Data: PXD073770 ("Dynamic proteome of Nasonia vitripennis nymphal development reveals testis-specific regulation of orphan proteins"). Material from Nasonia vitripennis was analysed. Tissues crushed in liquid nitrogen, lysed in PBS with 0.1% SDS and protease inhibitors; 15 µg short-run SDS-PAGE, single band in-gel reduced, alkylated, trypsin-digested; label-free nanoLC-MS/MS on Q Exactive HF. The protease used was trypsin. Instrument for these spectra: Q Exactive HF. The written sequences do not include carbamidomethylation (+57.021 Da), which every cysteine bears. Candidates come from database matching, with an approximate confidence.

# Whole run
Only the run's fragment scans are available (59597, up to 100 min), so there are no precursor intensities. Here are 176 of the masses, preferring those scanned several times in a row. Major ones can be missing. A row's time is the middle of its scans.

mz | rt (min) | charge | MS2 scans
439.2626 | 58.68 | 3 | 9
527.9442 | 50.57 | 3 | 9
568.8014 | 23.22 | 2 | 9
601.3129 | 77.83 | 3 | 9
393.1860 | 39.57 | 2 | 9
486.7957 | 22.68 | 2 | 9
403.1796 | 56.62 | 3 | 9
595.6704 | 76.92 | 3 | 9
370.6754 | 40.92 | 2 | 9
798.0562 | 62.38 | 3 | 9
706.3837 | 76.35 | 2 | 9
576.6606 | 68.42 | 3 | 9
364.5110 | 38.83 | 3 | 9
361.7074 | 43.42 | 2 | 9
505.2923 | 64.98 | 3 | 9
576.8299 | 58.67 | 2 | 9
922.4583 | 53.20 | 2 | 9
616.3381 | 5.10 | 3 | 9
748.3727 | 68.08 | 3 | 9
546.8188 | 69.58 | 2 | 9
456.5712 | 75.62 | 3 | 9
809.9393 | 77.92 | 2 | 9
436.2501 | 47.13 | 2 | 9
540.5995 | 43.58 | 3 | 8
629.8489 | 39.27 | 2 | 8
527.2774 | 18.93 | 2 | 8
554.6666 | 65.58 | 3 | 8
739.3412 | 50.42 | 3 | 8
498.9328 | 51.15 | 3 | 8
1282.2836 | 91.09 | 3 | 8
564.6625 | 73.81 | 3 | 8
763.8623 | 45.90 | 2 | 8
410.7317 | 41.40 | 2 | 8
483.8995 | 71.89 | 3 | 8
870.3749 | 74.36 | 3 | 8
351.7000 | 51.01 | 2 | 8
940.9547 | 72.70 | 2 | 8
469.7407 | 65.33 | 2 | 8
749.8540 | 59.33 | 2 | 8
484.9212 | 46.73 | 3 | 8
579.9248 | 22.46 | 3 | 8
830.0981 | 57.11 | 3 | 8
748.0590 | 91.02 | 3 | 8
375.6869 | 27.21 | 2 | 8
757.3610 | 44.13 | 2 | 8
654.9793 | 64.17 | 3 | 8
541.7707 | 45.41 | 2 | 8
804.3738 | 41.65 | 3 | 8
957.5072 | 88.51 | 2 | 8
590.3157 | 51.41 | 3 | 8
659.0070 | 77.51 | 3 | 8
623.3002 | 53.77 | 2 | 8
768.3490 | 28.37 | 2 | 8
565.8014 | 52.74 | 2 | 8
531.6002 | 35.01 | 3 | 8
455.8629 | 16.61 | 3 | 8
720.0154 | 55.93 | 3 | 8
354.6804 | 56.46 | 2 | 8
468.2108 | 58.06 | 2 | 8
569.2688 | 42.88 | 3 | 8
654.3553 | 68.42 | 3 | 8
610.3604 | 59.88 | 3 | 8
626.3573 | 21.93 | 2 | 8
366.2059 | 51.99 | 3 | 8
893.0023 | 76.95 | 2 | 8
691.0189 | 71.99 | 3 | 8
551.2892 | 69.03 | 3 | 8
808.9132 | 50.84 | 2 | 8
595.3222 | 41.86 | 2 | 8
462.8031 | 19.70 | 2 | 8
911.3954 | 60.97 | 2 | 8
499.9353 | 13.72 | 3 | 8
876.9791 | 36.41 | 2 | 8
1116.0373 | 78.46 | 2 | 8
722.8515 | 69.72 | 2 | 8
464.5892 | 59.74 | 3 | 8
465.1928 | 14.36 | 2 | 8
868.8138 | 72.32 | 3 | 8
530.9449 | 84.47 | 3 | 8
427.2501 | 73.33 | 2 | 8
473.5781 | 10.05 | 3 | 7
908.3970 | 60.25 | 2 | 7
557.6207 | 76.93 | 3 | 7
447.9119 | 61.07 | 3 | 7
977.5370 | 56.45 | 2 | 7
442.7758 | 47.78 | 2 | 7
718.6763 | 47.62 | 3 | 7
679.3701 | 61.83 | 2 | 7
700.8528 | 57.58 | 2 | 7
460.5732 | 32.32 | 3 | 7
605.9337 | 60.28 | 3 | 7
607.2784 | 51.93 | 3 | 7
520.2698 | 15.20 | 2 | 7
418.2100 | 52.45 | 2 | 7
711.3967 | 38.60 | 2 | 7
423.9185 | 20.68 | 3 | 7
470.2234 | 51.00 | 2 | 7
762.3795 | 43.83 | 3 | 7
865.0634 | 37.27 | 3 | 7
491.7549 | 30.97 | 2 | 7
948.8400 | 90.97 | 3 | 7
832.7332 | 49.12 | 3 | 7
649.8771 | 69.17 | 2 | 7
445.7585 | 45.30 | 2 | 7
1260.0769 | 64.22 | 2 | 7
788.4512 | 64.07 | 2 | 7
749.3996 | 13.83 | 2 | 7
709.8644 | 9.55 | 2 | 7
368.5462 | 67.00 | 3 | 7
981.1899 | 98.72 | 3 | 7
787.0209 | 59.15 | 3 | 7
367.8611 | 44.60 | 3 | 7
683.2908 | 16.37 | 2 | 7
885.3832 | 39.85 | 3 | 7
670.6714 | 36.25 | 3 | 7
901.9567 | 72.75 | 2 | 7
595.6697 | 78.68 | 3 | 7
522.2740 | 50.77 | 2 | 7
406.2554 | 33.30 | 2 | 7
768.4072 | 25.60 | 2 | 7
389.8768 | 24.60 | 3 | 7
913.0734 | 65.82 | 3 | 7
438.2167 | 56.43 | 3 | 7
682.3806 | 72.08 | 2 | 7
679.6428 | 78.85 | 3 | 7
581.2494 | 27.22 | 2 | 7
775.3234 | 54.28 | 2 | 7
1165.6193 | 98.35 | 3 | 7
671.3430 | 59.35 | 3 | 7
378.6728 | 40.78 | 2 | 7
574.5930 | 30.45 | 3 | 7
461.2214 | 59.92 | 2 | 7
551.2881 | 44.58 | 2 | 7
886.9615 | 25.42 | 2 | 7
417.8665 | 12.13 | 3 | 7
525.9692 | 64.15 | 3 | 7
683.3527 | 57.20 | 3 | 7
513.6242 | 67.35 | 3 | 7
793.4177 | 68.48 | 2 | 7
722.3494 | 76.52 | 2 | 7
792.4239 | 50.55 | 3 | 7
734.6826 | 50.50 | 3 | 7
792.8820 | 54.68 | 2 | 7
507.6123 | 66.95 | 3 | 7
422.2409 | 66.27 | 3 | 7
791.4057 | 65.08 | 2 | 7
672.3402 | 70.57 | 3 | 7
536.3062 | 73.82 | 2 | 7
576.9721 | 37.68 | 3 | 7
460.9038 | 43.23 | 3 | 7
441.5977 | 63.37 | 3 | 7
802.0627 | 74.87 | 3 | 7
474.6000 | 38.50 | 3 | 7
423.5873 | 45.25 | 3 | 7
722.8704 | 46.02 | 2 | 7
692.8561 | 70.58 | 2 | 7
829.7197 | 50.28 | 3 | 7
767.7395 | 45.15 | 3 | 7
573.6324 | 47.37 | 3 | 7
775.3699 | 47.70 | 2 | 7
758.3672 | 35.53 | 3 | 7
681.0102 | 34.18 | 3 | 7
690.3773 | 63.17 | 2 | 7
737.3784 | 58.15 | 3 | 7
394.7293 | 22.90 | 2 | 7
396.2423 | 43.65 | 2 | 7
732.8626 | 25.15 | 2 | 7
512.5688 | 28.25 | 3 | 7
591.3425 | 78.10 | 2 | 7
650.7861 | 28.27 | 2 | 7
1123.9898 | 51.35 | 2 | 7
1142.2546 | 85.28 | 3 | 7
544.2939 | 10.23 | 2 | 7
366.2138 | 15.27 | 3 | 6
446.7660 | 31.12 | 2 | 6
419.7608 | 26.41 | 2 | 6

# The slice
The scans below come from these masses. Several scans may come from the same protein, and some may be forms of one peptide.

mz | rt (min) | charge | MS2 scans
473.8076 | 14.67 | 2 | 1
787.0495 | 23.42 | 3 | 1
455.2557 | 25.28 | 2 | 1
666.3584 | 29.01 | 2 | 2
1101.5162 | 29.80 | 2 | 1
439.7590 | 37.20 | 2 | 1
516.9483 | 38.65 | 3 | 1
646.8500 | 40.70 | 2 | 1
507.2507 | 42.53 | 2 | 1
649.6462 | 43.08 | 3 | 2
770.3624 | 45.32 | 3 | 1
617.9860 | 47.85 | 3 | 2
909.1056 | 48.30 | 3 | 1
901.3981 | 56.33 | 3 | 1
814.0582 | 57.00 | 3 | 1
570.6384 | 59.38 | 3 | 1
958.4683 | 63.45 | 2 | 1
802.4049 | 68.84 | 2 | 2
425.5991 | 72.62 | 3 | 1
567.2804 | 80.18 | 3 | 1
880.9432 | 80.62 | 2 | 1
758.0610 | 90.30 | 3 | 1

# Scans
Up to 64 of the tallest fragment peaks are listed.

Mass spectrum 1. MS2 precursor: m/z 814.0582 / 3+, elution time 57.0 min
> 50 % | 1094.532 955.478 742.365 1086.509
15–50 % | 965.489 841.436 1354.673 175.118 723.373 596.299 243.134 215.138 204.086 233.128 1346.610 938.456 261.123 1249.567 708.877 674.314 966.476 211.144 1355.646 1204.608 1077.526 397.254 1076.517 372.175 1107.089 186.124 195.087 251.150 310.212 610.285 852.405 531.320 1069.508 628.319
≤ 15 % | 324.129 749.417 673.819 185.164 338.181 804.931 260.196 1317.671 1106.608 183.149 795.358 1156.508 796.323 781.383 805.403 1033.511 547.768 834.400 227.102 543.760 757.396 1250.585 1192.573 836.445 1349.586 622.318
Fragment annotation: a2 (215.14), internal EP (227.10), internal PY-28 (233.13), b2 (243.13), internal IH (251.15), y2 (260.20), internal PY (261.12), b3 (372.18), y3 (397.25), y9^2 (543.76), b9^2 (547.77), b10^2 (596.30), b5 (622.32), y5 (628.32), y11^2 (673.82), b6 (723.37), y6 (742.37), b7 (836.45), y7 (841.44), y8-17 (938.46), y8 (955.48), b8 (965.49), y9-17 (1069.51), b9-18 (1076.52), b9-18 isotope (1077.53), y9 (1086.51), b9 (1094.53), y10 (1249.57), y11 (1346.61), b11 (1354.67)
Putative peptide: LEEIHTLEEPYMNVNCAHLK
How sure: 99%

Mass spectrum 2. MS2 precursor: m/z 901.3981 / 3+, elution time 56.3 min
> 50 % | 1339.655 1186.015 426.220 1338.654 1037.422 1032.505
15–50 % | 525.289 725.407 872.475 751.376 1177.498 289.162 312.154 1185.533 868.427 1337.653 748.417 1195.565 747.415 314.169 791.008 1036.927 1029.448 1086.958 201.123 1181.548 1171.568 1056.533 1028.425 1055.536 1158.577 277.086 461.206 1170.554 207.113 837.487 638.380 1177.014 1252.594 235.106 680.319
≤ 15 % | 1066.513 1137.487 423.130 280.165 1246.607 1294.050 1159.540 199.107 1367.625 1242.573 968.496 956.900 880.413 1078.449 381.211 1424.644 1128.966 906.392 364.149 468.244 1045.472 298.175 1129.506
Fragment annotation: internal PT (199.11), b2 (201.12), internal FS-28 (207.11), internal FS (235.11), internal PTV-18 (280.17), y2 (289.16), internal PTV (298.18), b3-18 (312.15), y3 (426.22), y4 (525.29), y5 (638.38), y6 (725.41), y19^3 (791.01), y7 (872.48), y16-18^2 (1028.43), y8 (1032.51), y16^2 (1037.42), y17-17^2 (1078.45), y17^2 (1086.96), y18-17^2 (1128.97), y18^2 (1137.49), y19-18^2 (1177.01), y19-17^2 (1177.50), y19^2 (1186.02), y9 (1195.57), y21^2 (1294.05), y11 (1424.64)
Putative peptide: ISEPTVCTNCNN(+0.98)NYCFSLVHNR selected as M+2
How sure: 40%
Alternative assignments: ISEPTVCTNCNNN(+0.98)YCFSLVHNR selected as M+2, probability 40%; ISEPTVCTNCN(+0.98)NNYCFSLVHNR selected as M+2, probability 5%; ISEPTVCTN(+0.98)CNNNYCFSLVHNR selected as M+2, probability 5%

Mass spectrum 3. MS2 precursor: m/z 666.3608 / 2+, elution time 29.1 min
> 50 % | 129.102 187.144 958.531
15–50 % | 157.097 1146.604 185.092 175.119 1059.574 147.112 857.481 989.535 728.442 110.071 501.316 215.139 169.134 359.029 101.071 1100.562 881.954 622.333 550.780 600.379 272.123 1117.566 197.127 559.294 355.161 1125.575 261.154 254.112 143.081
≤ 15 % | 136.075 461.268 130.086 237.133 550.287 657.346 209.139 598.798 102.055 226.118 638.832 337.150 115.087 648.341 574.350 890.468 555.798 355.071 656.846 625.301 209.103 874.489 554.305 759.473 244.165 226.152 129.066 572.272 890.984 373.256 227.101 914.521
Fragment annotation: imm(Q) (101.07), y1-18 (129.10), y1-17 (130.09), y1 (147.11), a2 (187.14), b2-18 (197.13), b2 (215.14), y2 (261.15), y4 (461.27), y10-18^2 (550.29), y10-17^2 (550.78), y10^2 (559.29), y5 (574.35), prec-18^2 (657.35), y7 (759.47), y8-17 (857.48), y8 (874.49), y9 (989.54), y10-17 (1100.56), y10 (1117.57)
Putative peptide: TLQDDGKISINK
How sure: 99%

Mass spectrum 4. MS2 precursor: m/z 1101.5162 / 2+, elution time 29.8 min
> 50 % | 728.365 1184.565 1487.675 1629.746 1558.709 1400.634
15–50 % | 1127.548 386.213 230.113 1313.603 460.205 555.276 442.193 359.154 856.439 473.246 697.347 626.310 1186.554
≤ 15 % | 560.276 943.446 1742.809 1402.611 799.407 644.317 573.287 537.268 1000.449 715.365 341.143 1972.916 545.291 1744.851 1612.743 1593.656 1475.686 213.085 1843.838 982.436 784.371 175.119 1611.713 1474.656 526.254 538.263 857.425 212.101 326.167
Fragment annotation: y1 (175.12), b2-18 (212.10), b2-17 (213.09), b2 (230.11), b3-18 (341.14), b3 (359.15), y3 (386.21), b4-18 (442.19), b4 (460.21), y4 (473.25), a5 (545.29), b5-18 (555.28), y5 (560.28), b5 (573.29), b6-18 (626.31), b6 (644.32), b7-18 (697.35), b7 (715.37), y7 (728.37), b8-18 (784.37), y8 (799.41), y9 (856.44), y10 (943.45), b10-18 (1000.45), y12 (1127.55), y13 (1184.57), y14 (1313.60), y15 (1400.63), b16 (1474.66), y16 (1487.68), y17 (1558.71), y18-18 (1611.71), y18 (1629.75), y19 (1742.81), y21 (1972.92)
Putative peptide: TQETIAASSEGPSSGAPASSPNR
How sure: 99%

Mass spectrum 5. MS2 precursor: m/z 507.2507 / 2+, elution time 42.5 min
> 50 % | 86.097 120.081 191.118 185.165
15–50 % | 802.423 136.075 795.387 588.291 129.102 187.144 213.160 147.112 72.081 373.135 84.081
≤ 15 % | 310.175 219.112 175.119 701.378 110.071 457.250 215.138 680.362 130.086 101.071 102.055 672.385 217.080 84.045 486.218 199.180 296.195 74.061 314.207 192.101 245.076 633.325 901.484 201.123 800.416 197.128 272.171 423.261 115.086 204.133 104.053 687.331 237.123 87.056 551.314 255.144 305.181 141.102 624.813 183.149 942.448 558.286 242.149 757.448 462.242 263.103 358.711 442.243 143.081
Fragment annotation: imm(E-18) (84.05), imm(K-17) (84.08), imm(L/I) (86.10), imm(Q) (101.07), imm(E) (102.06), imm(F) (120.08), y1-18 (129.10), y1-17 (130.09), imm(Y) (136.08), y1 (147.11), a2 (191.12), internal DE-28 (217.08), b2 (219.11), internal QL (242.15), internal DE (245.08), internal FD (263.10), y2 (310.18), internal DEQ (373.14), y3 (423.26), internal DEQL (486.22), y4 (551.31), y5 (680.36), y6 (795.39), y7 (942.45)
Putative peptide: AFDEQLYK
How sure: 99%
Further peaks fit a co-eluting peptide: IVTIMANPR (2+), giving y1 (175.12), b2 (213.16), y2 (272.17), b3 (314.21), y4 (457.25), y5 (588.29), y6 (701.38), y7 (802.42), y8 (901.48)

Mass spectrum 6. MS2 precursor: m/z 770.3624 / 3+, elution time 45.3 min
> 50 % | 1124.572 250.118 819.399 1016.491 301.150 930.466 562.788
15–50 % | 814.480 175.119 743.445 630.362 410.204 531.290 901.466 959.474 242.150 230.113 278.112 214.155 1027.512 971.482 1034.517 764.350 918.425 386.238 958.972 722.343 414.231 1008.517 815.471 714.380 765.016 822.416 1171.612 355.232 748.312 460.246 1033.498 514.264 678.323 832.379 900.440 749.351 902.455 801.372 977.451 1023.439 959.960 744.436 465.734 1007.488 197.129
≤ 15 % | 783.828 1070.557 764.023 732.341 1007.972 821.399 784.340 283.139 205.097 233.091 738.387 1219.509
Fragment annotation: y1 (175.12), internal AGI (242.15), a2 (250.12), b2 (278.11), internal ALVA (355.23), y4 (460.25), y5-17 (514.26), y5 (531.29), y6 (630.36), y13^2 (714.38), y7 (743.45), b13^2 (748.31), prec-18^3 (764.35), b14^2 (783.83), y8 (814.48), y15^2 (822.42), y17^2 (901.47), y18^2 (958.97), y18^2 isotope (959.47), y19-18^2 (1007.49), y19-17^2 (1007.97), y19^2 (1016.49), y11 (1171.61)
Putative peptide: NYDDGTTDKQYGHALVAGIDR
How sure: 99%

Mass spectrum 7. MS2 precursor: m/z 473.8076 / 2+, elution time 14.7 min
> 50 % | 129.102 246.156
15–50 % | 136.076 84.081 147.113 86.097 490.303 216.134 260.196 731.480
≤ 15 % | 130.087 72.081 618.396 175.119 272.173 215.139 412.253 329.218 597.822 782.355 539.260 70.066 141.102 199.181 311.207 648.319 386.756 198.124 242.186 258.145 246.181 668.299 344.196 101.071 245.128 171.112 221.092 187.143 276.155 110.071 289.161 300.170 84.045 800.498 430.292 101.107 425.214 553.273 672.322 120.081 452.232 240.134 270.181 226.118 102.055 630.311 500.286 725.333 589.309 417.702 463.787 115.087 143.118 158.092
Fragment annotation: imm(P) (70.07), imm(V) (72.08), imm(K-17) (84.08), imm(L/I) (86.10), imm(K) (101.11), imm(F) (120.08), y1-18 (129.10), y1-17 (130.09), y1 (147.11), b2-18 (198.12), b2 (216.13), y2 (246.18), b3-18 (311.21), b3 (329.22), internal PFV (344.20), y7^2 (430.29), y4 (490.30), y5 (618.40), y6 (731.48), b7 (800.50)
Putative peptide: SKIKPFVK
How sure: 99%

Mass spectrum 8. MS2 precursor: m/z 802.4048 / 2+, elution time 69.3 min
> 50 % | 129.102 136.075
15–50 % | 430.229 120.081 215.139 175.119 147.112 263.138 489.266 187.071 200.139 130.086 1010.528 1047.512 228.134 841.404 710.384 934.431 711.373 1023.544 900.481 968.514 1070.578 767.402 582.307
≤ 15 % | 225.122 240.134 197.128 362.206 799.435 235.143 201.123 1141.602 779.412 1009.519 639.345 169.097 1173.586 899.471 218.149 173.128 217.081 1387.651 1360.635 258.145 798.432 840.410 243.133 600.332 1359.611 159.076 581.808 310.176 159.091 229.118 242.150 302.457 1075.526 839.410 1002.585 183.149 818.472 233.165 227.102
Fragment annotation: y1-18 (129.10), y1-17 (130.09), y1 (147.11), b2 (217.08), y5 (489.27), y9 (934.43), y10 (1047.51)
Putative peptide: SEINILLCGDPGTSK
How sure: 90%

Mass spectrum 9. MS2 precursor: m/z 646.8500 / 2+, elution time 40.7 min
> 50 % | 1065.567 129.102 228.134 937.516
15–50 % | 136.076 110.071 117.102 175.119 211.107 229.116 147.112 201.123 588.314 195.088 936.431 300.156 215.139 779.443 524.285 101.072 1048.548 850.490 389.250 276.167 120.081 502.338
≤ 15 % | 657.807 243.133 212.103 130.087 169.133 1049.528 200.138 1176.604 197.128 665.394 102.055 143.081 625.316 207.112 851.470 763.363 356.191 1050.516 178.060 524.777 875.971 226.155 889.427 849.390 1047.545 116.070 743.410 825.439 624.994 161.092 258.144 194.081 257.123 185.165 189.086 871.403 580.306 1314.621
Fragment annotation: imm(Q) (101.07), imm(Y) (136.08), y1 (175.12), internal IT-18 (197.13), a2 (200.14), b2-17 (211.11), internal IT (215.14), b2 (228.13), internal QQ (257.12), y2 (276.17), b3 (356.19), y3 (389.25), y4 (502.34), y9-18^2 (524.29), y9-17^2 (524.78), y10-18^2 (588.31), y5 (665.39), y6 (779.44), y7 (850.49), y8 (937.52), y9-18 (1047.55), y9-17 (1048.55), y9 (1065.57), y10-17 (1176.60)
Putative peptide: VQQSANYLITR
How sure: 99%

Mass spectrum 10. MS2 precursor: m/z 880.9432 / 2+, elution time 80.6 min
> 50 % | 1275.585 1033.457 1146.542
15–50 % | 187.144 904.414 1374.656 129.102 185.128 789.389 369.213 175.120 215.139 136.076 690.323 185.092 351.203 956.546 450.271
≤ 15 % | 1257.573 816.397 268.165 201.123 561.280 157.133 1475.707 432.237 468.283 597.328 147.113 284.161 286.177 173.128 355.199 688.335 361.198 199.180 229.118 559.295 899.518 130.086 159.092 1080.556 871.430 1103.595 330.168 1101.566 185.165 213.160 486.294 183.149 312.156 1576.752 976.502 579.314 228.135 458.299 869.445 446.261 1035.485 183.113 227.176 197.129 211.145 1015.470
Fragment annotation: a2 (157.13), imm(W) (159.09), internal TV-28 (173.13), y1 (175.12), internal TV-18 (183.11), b2 (185.13), internal TV (201.12), internal VE (229.12), b3-18 (268.17), b3 (286.18), internal TVE-18 (312.16), internal TVE (330.17), y2 (361.20), b4-18 (369.21), y3 (432.24), a5 (458.30), b5-18 (468.28), b5 (486.29), y4 (561.28), b6-18 (597.33), y5 (690.32), y6 (789.39), y7 (904.41), y8 (1033.46), y9 (1146.54), y10-18 (1257.57), y10 (1275.59), y11 (1374.66), y12 (1475.71), y13 (1576.75)
Putative peptide: LATTVEIEDVEEAWR
How sure: 99%

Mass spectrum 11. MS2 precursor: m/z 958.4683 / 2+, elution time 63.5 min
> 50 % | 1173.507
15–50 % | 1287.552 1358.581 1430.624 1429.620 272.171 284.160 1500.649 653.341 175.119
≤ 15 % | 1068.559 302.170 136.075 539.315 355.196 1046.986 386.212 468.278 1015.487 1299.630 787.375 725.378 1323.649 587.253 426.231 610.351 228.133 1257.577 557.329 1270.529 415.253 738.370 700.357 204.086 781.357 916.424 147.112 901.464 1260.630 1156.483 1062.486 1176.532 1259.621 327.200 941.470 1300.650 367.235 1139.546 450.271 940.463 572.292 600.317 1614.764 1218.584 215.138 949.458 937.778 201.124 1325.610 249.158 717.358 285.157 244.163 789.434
Fragment annotation: y1 (175.12), internal SI (201.12), y2 (272.17), b3-18 (284.16), b3 (302.17), internal LAAA (327.20), y3 (386.21), b4 (415.25), b5-18 (468.28), b6-18 (539.32), b6 (557.33), y4 (572.29), y9^2 (587.25), b7-18 (610.35), y5 (700.36), b8-17 (725.38), y6 (787.38), y7 (916.42), y9-17 (1156.48), y9 (1173.51), y10-17 (1270.53), y10 (1287.55), b13-18 (1325.61), y11 (1358.58), y12 (1429.62), y12 isotope (1430.62), y13 (1500.65)
Putative peptide: TSILAAANPCESQWNPR selected as M+1
How sure: 99%

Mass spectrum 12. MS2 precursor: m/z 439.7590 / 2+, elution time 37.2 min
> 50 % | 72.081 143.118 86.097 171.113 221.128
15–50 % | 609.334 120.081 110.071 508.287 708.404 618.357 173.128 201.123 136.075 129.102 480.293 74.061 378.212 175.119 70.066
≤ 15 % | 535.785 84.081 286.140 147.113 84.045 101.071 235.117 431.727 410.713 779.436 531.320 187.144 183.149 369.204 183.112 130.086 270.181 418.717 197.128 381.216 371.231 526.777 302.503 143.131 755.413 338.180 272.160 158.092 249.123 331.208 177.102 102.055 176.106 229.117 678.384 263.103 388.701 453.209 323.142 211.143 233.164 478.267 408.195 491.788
Fragment annotation: imm(V) (72.08), imm(T) (74.06), imm(L/I) (86.10), imm(Y) (136.08), a2 (143.12), y1-17 (158.09), b2 (171.11), internal VT-28 (173.13), y1 (175.12), internal VT-18 (183.11), internal VT (201.12), b3 (270.18), internal AVT (272.16), y2 (338.18), b4 (371.23), y7-18^2 (381.22), y4 (508.29), y5 (609.33), y6 (708.40), y7 (779.44)
Putative peptide: VAVTGIYR
How sure: 99%

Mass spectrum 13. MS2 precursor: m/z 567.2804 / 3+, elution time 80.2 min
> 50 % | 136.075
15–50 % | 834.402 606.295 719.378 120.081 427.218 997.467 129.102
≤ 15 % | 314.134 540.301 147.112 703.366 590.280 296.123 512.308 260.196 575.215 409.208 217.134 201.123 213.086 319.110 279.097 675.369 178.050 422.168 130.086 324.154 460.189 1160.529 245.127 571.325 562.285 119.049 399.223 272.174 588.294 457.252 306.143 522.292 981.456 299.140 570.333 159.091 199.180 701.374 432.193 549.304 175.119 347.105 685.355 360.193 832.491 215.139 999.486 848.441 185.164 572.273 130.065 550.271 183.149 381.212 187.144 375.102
Fragment annotation: no assignments
Putative peptide: none found

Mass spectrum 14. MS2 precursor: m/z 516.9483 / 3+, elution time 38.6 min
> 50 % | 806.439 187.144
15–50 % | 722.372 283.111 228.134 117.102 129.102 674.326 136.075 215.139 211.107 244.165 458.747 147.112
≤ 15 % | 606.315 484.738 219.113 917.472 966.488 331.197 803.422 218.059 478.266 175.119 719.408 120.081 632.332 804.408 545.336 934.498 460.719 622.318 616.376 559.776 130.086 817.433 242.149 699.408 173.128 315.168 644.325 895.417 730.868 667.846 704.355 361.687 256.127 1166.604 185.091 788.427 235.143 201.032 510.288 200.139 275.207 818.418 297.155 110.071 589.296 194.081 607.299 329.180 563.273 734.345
Fragment annotation: y1-18 (129.10), y1-17 (130.09), imm(Y) (136.08), y1 (147.11), a2 (187.14), b2 (215.14), internal APS (256.13), y2 (275.21), y11^2 (632.33), y12^2 (667.85), b8 (803.42), b9 (917.47), y8 (966.49), y10 (1166.60)
Putative peptide: TIAPSIYGNEDIKK
How sure: 99%
Further peaks fit a co-eluting peptide: VQSIQFSPK (2+), giving b2 (228.13), y2 (244.17), b3 (315.17), y3 (331.20), y4 (478.27), y6 (719.41), y7 (806.44), y8 (934.50)

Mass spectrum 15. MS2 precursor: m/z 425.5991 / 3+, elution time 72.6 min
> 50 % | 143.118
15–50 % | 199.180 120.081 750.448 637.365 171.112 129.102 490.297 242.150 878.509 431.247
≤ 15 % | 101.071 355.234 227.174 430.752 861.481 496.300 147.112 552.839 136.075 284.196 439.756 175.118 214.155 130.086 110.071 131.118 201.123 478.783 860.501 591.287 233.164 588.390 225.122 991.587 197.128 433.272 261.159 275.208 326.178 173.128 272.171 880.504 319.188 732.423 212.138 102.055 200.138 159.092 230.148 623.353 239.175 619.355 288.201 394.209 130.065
Fragment annotation: imm(Q) (101.07), imm(F) (120.08), y1-18 (129.10), y1-17 (130.09), a2 (143.12), y1 (147.11), b2 (171.11), internal IL-28 (199.18), internal TK-18 (212.14), internal LQ-28 (214.16), internal IL (227.17), internal TK (230.15), internal LF-28 (233.16), internal LQ (242.15), internal LF (261.16), y2 (275.21), b3 (284.20), y6^2 (319.19), internal LLQ (355.23), y8-18^2 (430.75), y8-17^2 (431.25), y4 (433.27), y8^2 (439.76), y5 (490.30), y9^2 (496.30), y10^2 (552.84), y6-18 (619.36), y6 (637.37), y7 (750.45), y8-18 (860.50), y8-17 (861.48), y8 (878.51), y9 (991.59)
Putative peptide: GILLQLFGGTKK
How sure: 99%

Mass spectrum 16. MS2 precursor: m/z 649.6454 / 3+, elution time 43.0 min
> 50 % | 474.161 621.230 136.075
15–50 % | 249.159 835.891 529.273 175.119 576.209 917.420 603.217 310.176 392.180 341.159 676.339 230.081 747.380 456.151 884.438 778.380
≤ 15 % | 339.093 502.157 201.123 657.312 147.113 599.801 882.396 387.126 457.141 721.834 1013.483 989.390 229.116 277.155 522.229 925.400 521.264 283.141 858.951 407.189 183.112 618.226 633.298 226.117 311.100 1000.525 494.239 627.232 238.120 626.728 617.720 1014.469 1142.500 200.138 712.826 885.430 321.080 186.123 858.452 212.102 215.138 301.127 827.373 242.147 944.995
Fragment annotation: imm(Y) (136.08), y1 (175.12), a2 (249.16), b2 (277.16), b3 (392.18), y4 (529.27), y10^2 (599.80), y11^2 (657.31), y5 (676.34), y12-18^2 (712.83), y12^2 (721.83), y6 (747.38), y13^2 (778.38), y14-17^2 (827.37), y14^2 (835.89), y7 (884.44), y15^2 (917.42), y8 (1013.48)
Putative peptide: LYDLEDGKEHAFPQER
How sure: 99%

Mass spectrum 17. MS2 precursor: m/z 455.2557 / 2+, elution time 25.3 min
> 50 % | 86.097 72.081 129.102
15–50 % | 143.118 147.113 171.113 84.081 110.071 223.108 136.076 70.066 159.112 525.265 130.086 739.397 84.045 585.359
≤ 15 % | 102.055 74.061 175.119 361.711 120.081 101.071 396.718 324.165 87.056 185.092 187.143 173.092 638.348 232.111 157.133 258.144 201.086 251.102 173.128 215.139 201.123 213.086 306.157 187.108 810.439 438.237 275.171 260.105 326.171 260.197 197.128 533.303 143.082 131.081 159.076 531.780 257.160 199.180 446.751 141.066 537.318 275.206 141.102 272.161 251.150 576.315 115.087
Fragment annotation: imm(V) (72.08), imm(T) (74.06), imm(Q-17) (84.05), imm(K-17) (84.08), imm(L/I) (86.10), imm(Q) (101.07), y1-18 (129.10), y1-17 (130.09), imm(Y) (136.08), a2 (143.12), y1 (147.11), b2 (171.11), internal AT (173.09), internal LS-28 (173.13), internal TL-28 (187.14), internal TL-18 (197.13), internal LS (201.12), internal TL (215.14), internal SY-28 (223.11), internal SY (251.10), y2-18 (257.16), y2-17 (258.14), b3 (272.16), y2 (275.17), y7-18^2 (396.72), y3 (438.24), y4 (525.27), y5 (638.35), y6 (739.40), y7 (810.44)
Putative peptide: VATLSYQK
How sure: 99%

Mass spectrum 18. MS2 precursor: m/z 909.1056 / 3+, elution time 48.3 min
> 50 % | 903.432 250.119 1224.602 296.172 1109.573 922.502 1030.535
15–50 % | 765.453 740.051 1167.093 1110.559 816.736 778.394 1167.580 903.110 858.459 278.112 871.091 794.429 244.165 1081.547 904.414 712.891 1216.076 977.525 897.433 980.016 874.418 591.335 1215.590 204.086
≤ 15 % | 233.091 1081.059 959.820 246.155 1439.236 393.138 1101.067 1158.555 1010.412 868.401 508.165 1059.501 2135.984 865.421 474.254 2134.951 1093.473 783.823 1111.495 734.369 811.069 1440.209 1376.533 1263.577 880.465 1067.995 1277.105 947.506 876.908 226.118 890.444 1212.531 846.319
Relative to scan 6, this peptide measures about 416.23 Da heavier. The peaks in common include scan 6's b2 and b14^2. Moved by the same mass, divided by the ion's charge: that scan's y1 to 591.34 (y4 here), y5 to 947.51 (y8 here), y13^2 to 922.50 (y16^2 here), y15^2 to 1030.54 (y18^2 here), y17^2 to 1109.57 (y20^2 here).
Fragment annotation: a2 (250.12), b2 (278.11), y4^2 (296.17), b3 (393.14), y8^2 (474.25), b4 (508.17), y4 (591.34), y13^2 (712.89), y21^3 (778.39), b14^2 (783.82), y14^2 (794.43), y22^3 (816.74), y15^2 (858.46), y23^3 (871.09), prec-18^3 (903.11), prec-17^3 (903.43), y16^2 (922.50), y8 (947.51), y17^2 (980.02), b9 (1010.41), y18^2 (1030.54), b20^2 (1068.00), y19^2 (1081.06), y20-17^2 (1101.07), y20^2 (1109.57), y21-17^2 (1158.56), y21^2 (1167.09), y22-18^2 (1215.59), y22-17^2 (1216.08), y22^2 (1224.60), b20 (2134.95)
Putative peptide: NYDDGTTDKQYGHALVAGIDRYPR
How sure: 99%

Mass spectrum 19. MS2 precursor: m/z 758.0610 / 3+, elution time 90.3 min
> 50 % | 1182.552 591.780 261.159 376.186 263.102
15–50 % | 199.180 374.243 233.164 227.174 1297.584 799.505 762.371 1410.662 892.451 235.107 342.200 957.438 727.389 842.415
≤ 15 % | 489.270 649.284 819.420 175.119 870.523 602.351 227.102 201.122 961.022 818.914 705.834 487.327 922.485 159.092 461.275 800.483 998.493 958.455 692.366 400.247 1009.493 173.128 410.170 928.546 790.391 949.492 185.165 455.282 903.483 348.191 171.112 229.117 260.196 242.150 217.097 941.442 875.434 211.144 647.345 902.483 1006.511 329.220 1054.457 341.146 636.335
Fragment annotation: internal LI-28 (199.18), internal DL-28 (201.12), internal LI (227.17), internal DL (229.12), internal IF-28 (233.16), a2 (235.11), internal IF (261.16), b2 (263.10), internal DPQ (341.15), internal DLI (342.20), a3 (348.19), internal LIF (374.24), b3 (376.19), internal LILD (455.28), a4 (461.28), internal LIFL (487.33), b4 (489.27), y9^2 (591.78), b5 (636.34), y11^2 (705.83), y5 (727.39), y12^2 (762.37), y13^2 (818.91), y13^2 isotope (819.42), y6 (842.42), y14^2 (892.45), y7 (957.44), y9 (1182.55), y10 (1297.58), y11 (1410.66)
Putative peptide: FDLIFLILDPQDDYFNRK
How sure: 99%

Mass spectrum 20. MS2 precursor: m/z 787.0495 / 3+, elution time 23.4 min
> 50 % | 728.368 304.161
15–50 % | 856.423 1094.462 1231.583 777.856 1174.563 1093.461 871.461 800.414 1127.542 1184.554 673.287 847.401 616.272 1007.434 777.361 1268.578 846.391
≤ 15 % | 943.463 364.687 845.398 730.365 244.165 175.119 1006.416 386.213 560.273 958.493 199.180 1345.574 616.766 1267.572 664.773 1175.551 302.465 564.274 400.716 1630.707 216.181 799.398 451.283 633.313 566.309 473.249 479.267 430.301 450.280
Fragment annotation: y1 (175.12), y7^2 (364.69), b3 (386.21), b7^2 (400.72), y4 (473.25), y5 (560.27), y12^2 (564.27), y7 (728.37), y8 (799.40), b7 (800.41), y9 (856.42), b8 (871.46), y10 (943.46), b9 (958.49), y12 (1127.54), b11 (1174.56), y13 (1184.55), b12 (1231.58)
Putative peptide: RTQETIAASSEGPSSGAPASSPNR selected as M+1
How sure: 99%

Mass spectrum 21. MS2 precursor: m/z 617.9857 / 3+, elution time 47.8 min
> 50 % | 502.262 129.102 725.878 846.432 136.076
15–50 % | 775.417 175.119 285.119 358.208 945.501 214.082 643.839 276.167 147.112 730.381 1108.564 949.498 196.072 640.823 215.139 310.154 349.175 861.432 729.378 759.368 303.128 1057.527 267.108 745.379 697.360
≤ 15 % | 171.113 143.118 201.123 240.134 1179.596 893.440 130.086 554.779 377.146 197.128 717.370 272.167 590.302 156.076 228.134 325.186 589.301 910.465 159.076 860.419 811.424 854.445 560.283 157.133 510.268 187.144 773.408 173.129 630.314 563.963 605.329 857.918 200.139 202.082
Fragment annotation: imm(Y) (136.08), internal AV-28 (143.12), internal SA (159.08), internal AV (171.11), internal VT-28 (173.13), y1 (175.12), internal LT-28 (187.14), internal LT-18 (197.13), internal VT (201.12), b3-18 (214.08), internal LT (215.14), internal AVG (228.13), y2 (276.17), b4-18 (285.12), b4 (303.13), y4 (502.26), y9^2 (554.78), y10^2 (590.30), y11^2 (640.82), y12^2 (697.36), y13-17^2 (717.37), y13^2 (725.88), y6 (745.38), y14^2 (775.42), y7 (846.43), y16^2 (854.45), y8 (945.50), y9 (1108.56), y10 (1179.60)
Putative peptide: GSSAVGLTAYVTKDPETR
How sure: 99%

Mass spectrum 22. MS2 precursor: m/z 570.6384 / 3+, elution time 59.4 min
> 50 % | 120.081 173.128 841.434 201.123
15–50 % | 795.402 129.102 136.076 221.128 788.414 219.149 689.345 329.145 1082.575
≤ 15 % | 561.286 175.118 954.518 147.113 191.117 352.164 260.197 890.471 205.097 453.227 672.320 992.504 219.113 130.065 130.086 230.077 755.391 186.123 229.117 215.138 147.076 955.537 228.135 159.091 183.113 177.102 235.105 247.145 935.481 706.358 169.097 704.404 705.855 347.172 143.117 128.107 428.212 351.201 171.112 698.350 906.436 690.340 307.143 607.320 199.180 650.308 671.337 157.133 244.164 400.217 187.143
Fragment annotation: a2 (173.13), y1 (175.12), b2-18 (183.11), b2 (201.12), internal VDN (329.15), internal VVDN (428.21), y5 (607.32), y12^2 (705.86), y12^2 isotope (706.36), y13^2 (755.39), y7 (841.43), y8 (954.52), y9 (1082.58)
Putative peptide: TVVDNVQLPHTLMSR
How sure: 99%

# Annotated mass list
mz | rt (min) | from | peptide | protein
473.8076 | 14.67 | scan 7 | SKIKPFVK | 60S ribosomal protein L27 (A0A7M7G4V9)
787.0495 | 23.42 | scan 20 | RTQETIAASSEGPSSGAPASSPNR selected as M+1 | DNA replication licensing factor MCM4 (A0A7M7G9M3)
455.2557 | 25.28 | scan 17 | VATLSYQK | DNA replication licensing factor MCM4 (A0A7M7G9M3)
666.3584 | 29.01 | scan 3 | TLQDDGKISINK | DNA replication licensing factor MCM4 (A0A7M7G9M3)
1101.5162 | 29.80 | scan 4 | TQETIAASSEGPSSGAPASSPNR | DNA replication licensing factor MCM4 (A0A7M7G9M3)
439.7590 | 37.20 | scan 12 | VAVTGIYR | DNA replication licensing factor MCM4 (A0A7M7G9M3)
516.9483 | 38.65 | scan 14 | TIAPSIYGNEDIKK | DNA replication licensing factor MCM4 (A0A7M7G9M3)
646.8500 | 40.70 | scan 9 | VQQSANYLITR | DNA replication licensing factor MCM4 (A0A7M7G9M3)
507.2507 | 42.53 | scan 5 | AFDEQLYK | DNA replication licensing factor MCM4 (A0A7M7G9M3)
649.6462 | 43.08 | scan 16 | LYDLEDGKEHAFPQER | DNA replication licensing factor MCM4 (A0A7M7G9M3)
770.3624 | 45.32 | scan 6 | NYDDGTTDKQYGHALVAGIDR | 60S ribosomal protein L27 (A0A7M7G4V9)
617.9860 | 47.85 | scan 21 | GSSAVGLTAYVTKDPETR | DNA replication licensing factor MCM4 (A0A7M7G9M3)
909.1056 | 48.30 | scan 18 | NYDDGTTDKQYGHALVAGIDRYPR | 60S ribosomal protein L27 (A0A7M7G4V9)
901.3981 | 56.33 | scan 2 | ISEPTVCTNCNN(+0.98)NYCFSLVHNR selected as M+2 (uncertain) | DNA replication licensing factor MCM4 (A0A7M7G9M3)
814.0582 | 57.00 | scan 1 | LEEIHTLEEPYMNVNCAHLK | DNA replication licensing factor MCM4 (A0A7M7G9M3)
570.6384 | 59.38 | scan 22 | TVVDNVQLPHTLMSR | DNA replication licensing factor MCM4 (A0A7M7G9M3)
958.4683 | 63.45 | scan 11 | TSILAAANPCESQWNPR selected as M+1 | DNA replication licensing factor MCM4 (A0A7M7G9M3)
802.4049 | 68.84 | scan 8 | SEINILLCGDPGTSK | DNA replication licensing factor MCM4 (A0A7M7G9M3)
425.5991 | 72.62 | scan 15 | GILLQLFGGTKK | DNA replication licensing factor MCM4 (A0A7M7G9M3)
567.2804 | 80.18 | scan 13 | unknown | -
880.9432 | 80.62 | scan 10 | LATTVEIEDVEEAWR | DNA replication licensing factor MCM4 (A0A7M7G9M3)
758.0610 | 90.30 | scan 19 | FDLIFLILDPQDDYFNRK | DNA replication licensing factor MCM4 (A0A7M7G9M3)

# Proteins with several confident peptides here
- Scans 1, 2, 3, 4, 5, 8, 9, 10, 11, 12, 14, 15, 16, 17, 19, 20, 21 and 22: 18 peptides of DNA replication licensing factor MCM4 (A0A7M7G9M3). These scans cover residues 53-76, 214-241, 339-360, 405-412, 446-461, 481-506, 518-532, 553-570, 627-643, 645-677, 765-779, 831-838, 845-855 and 864-875 of its 882 residues.
- Scans 6, 7 and 18: 3 peptides of 60S ribosomal protein L27 (100114558, A0A7M7G4V9). These scans cover residues 28-51 and 66-73 of its 134 residues.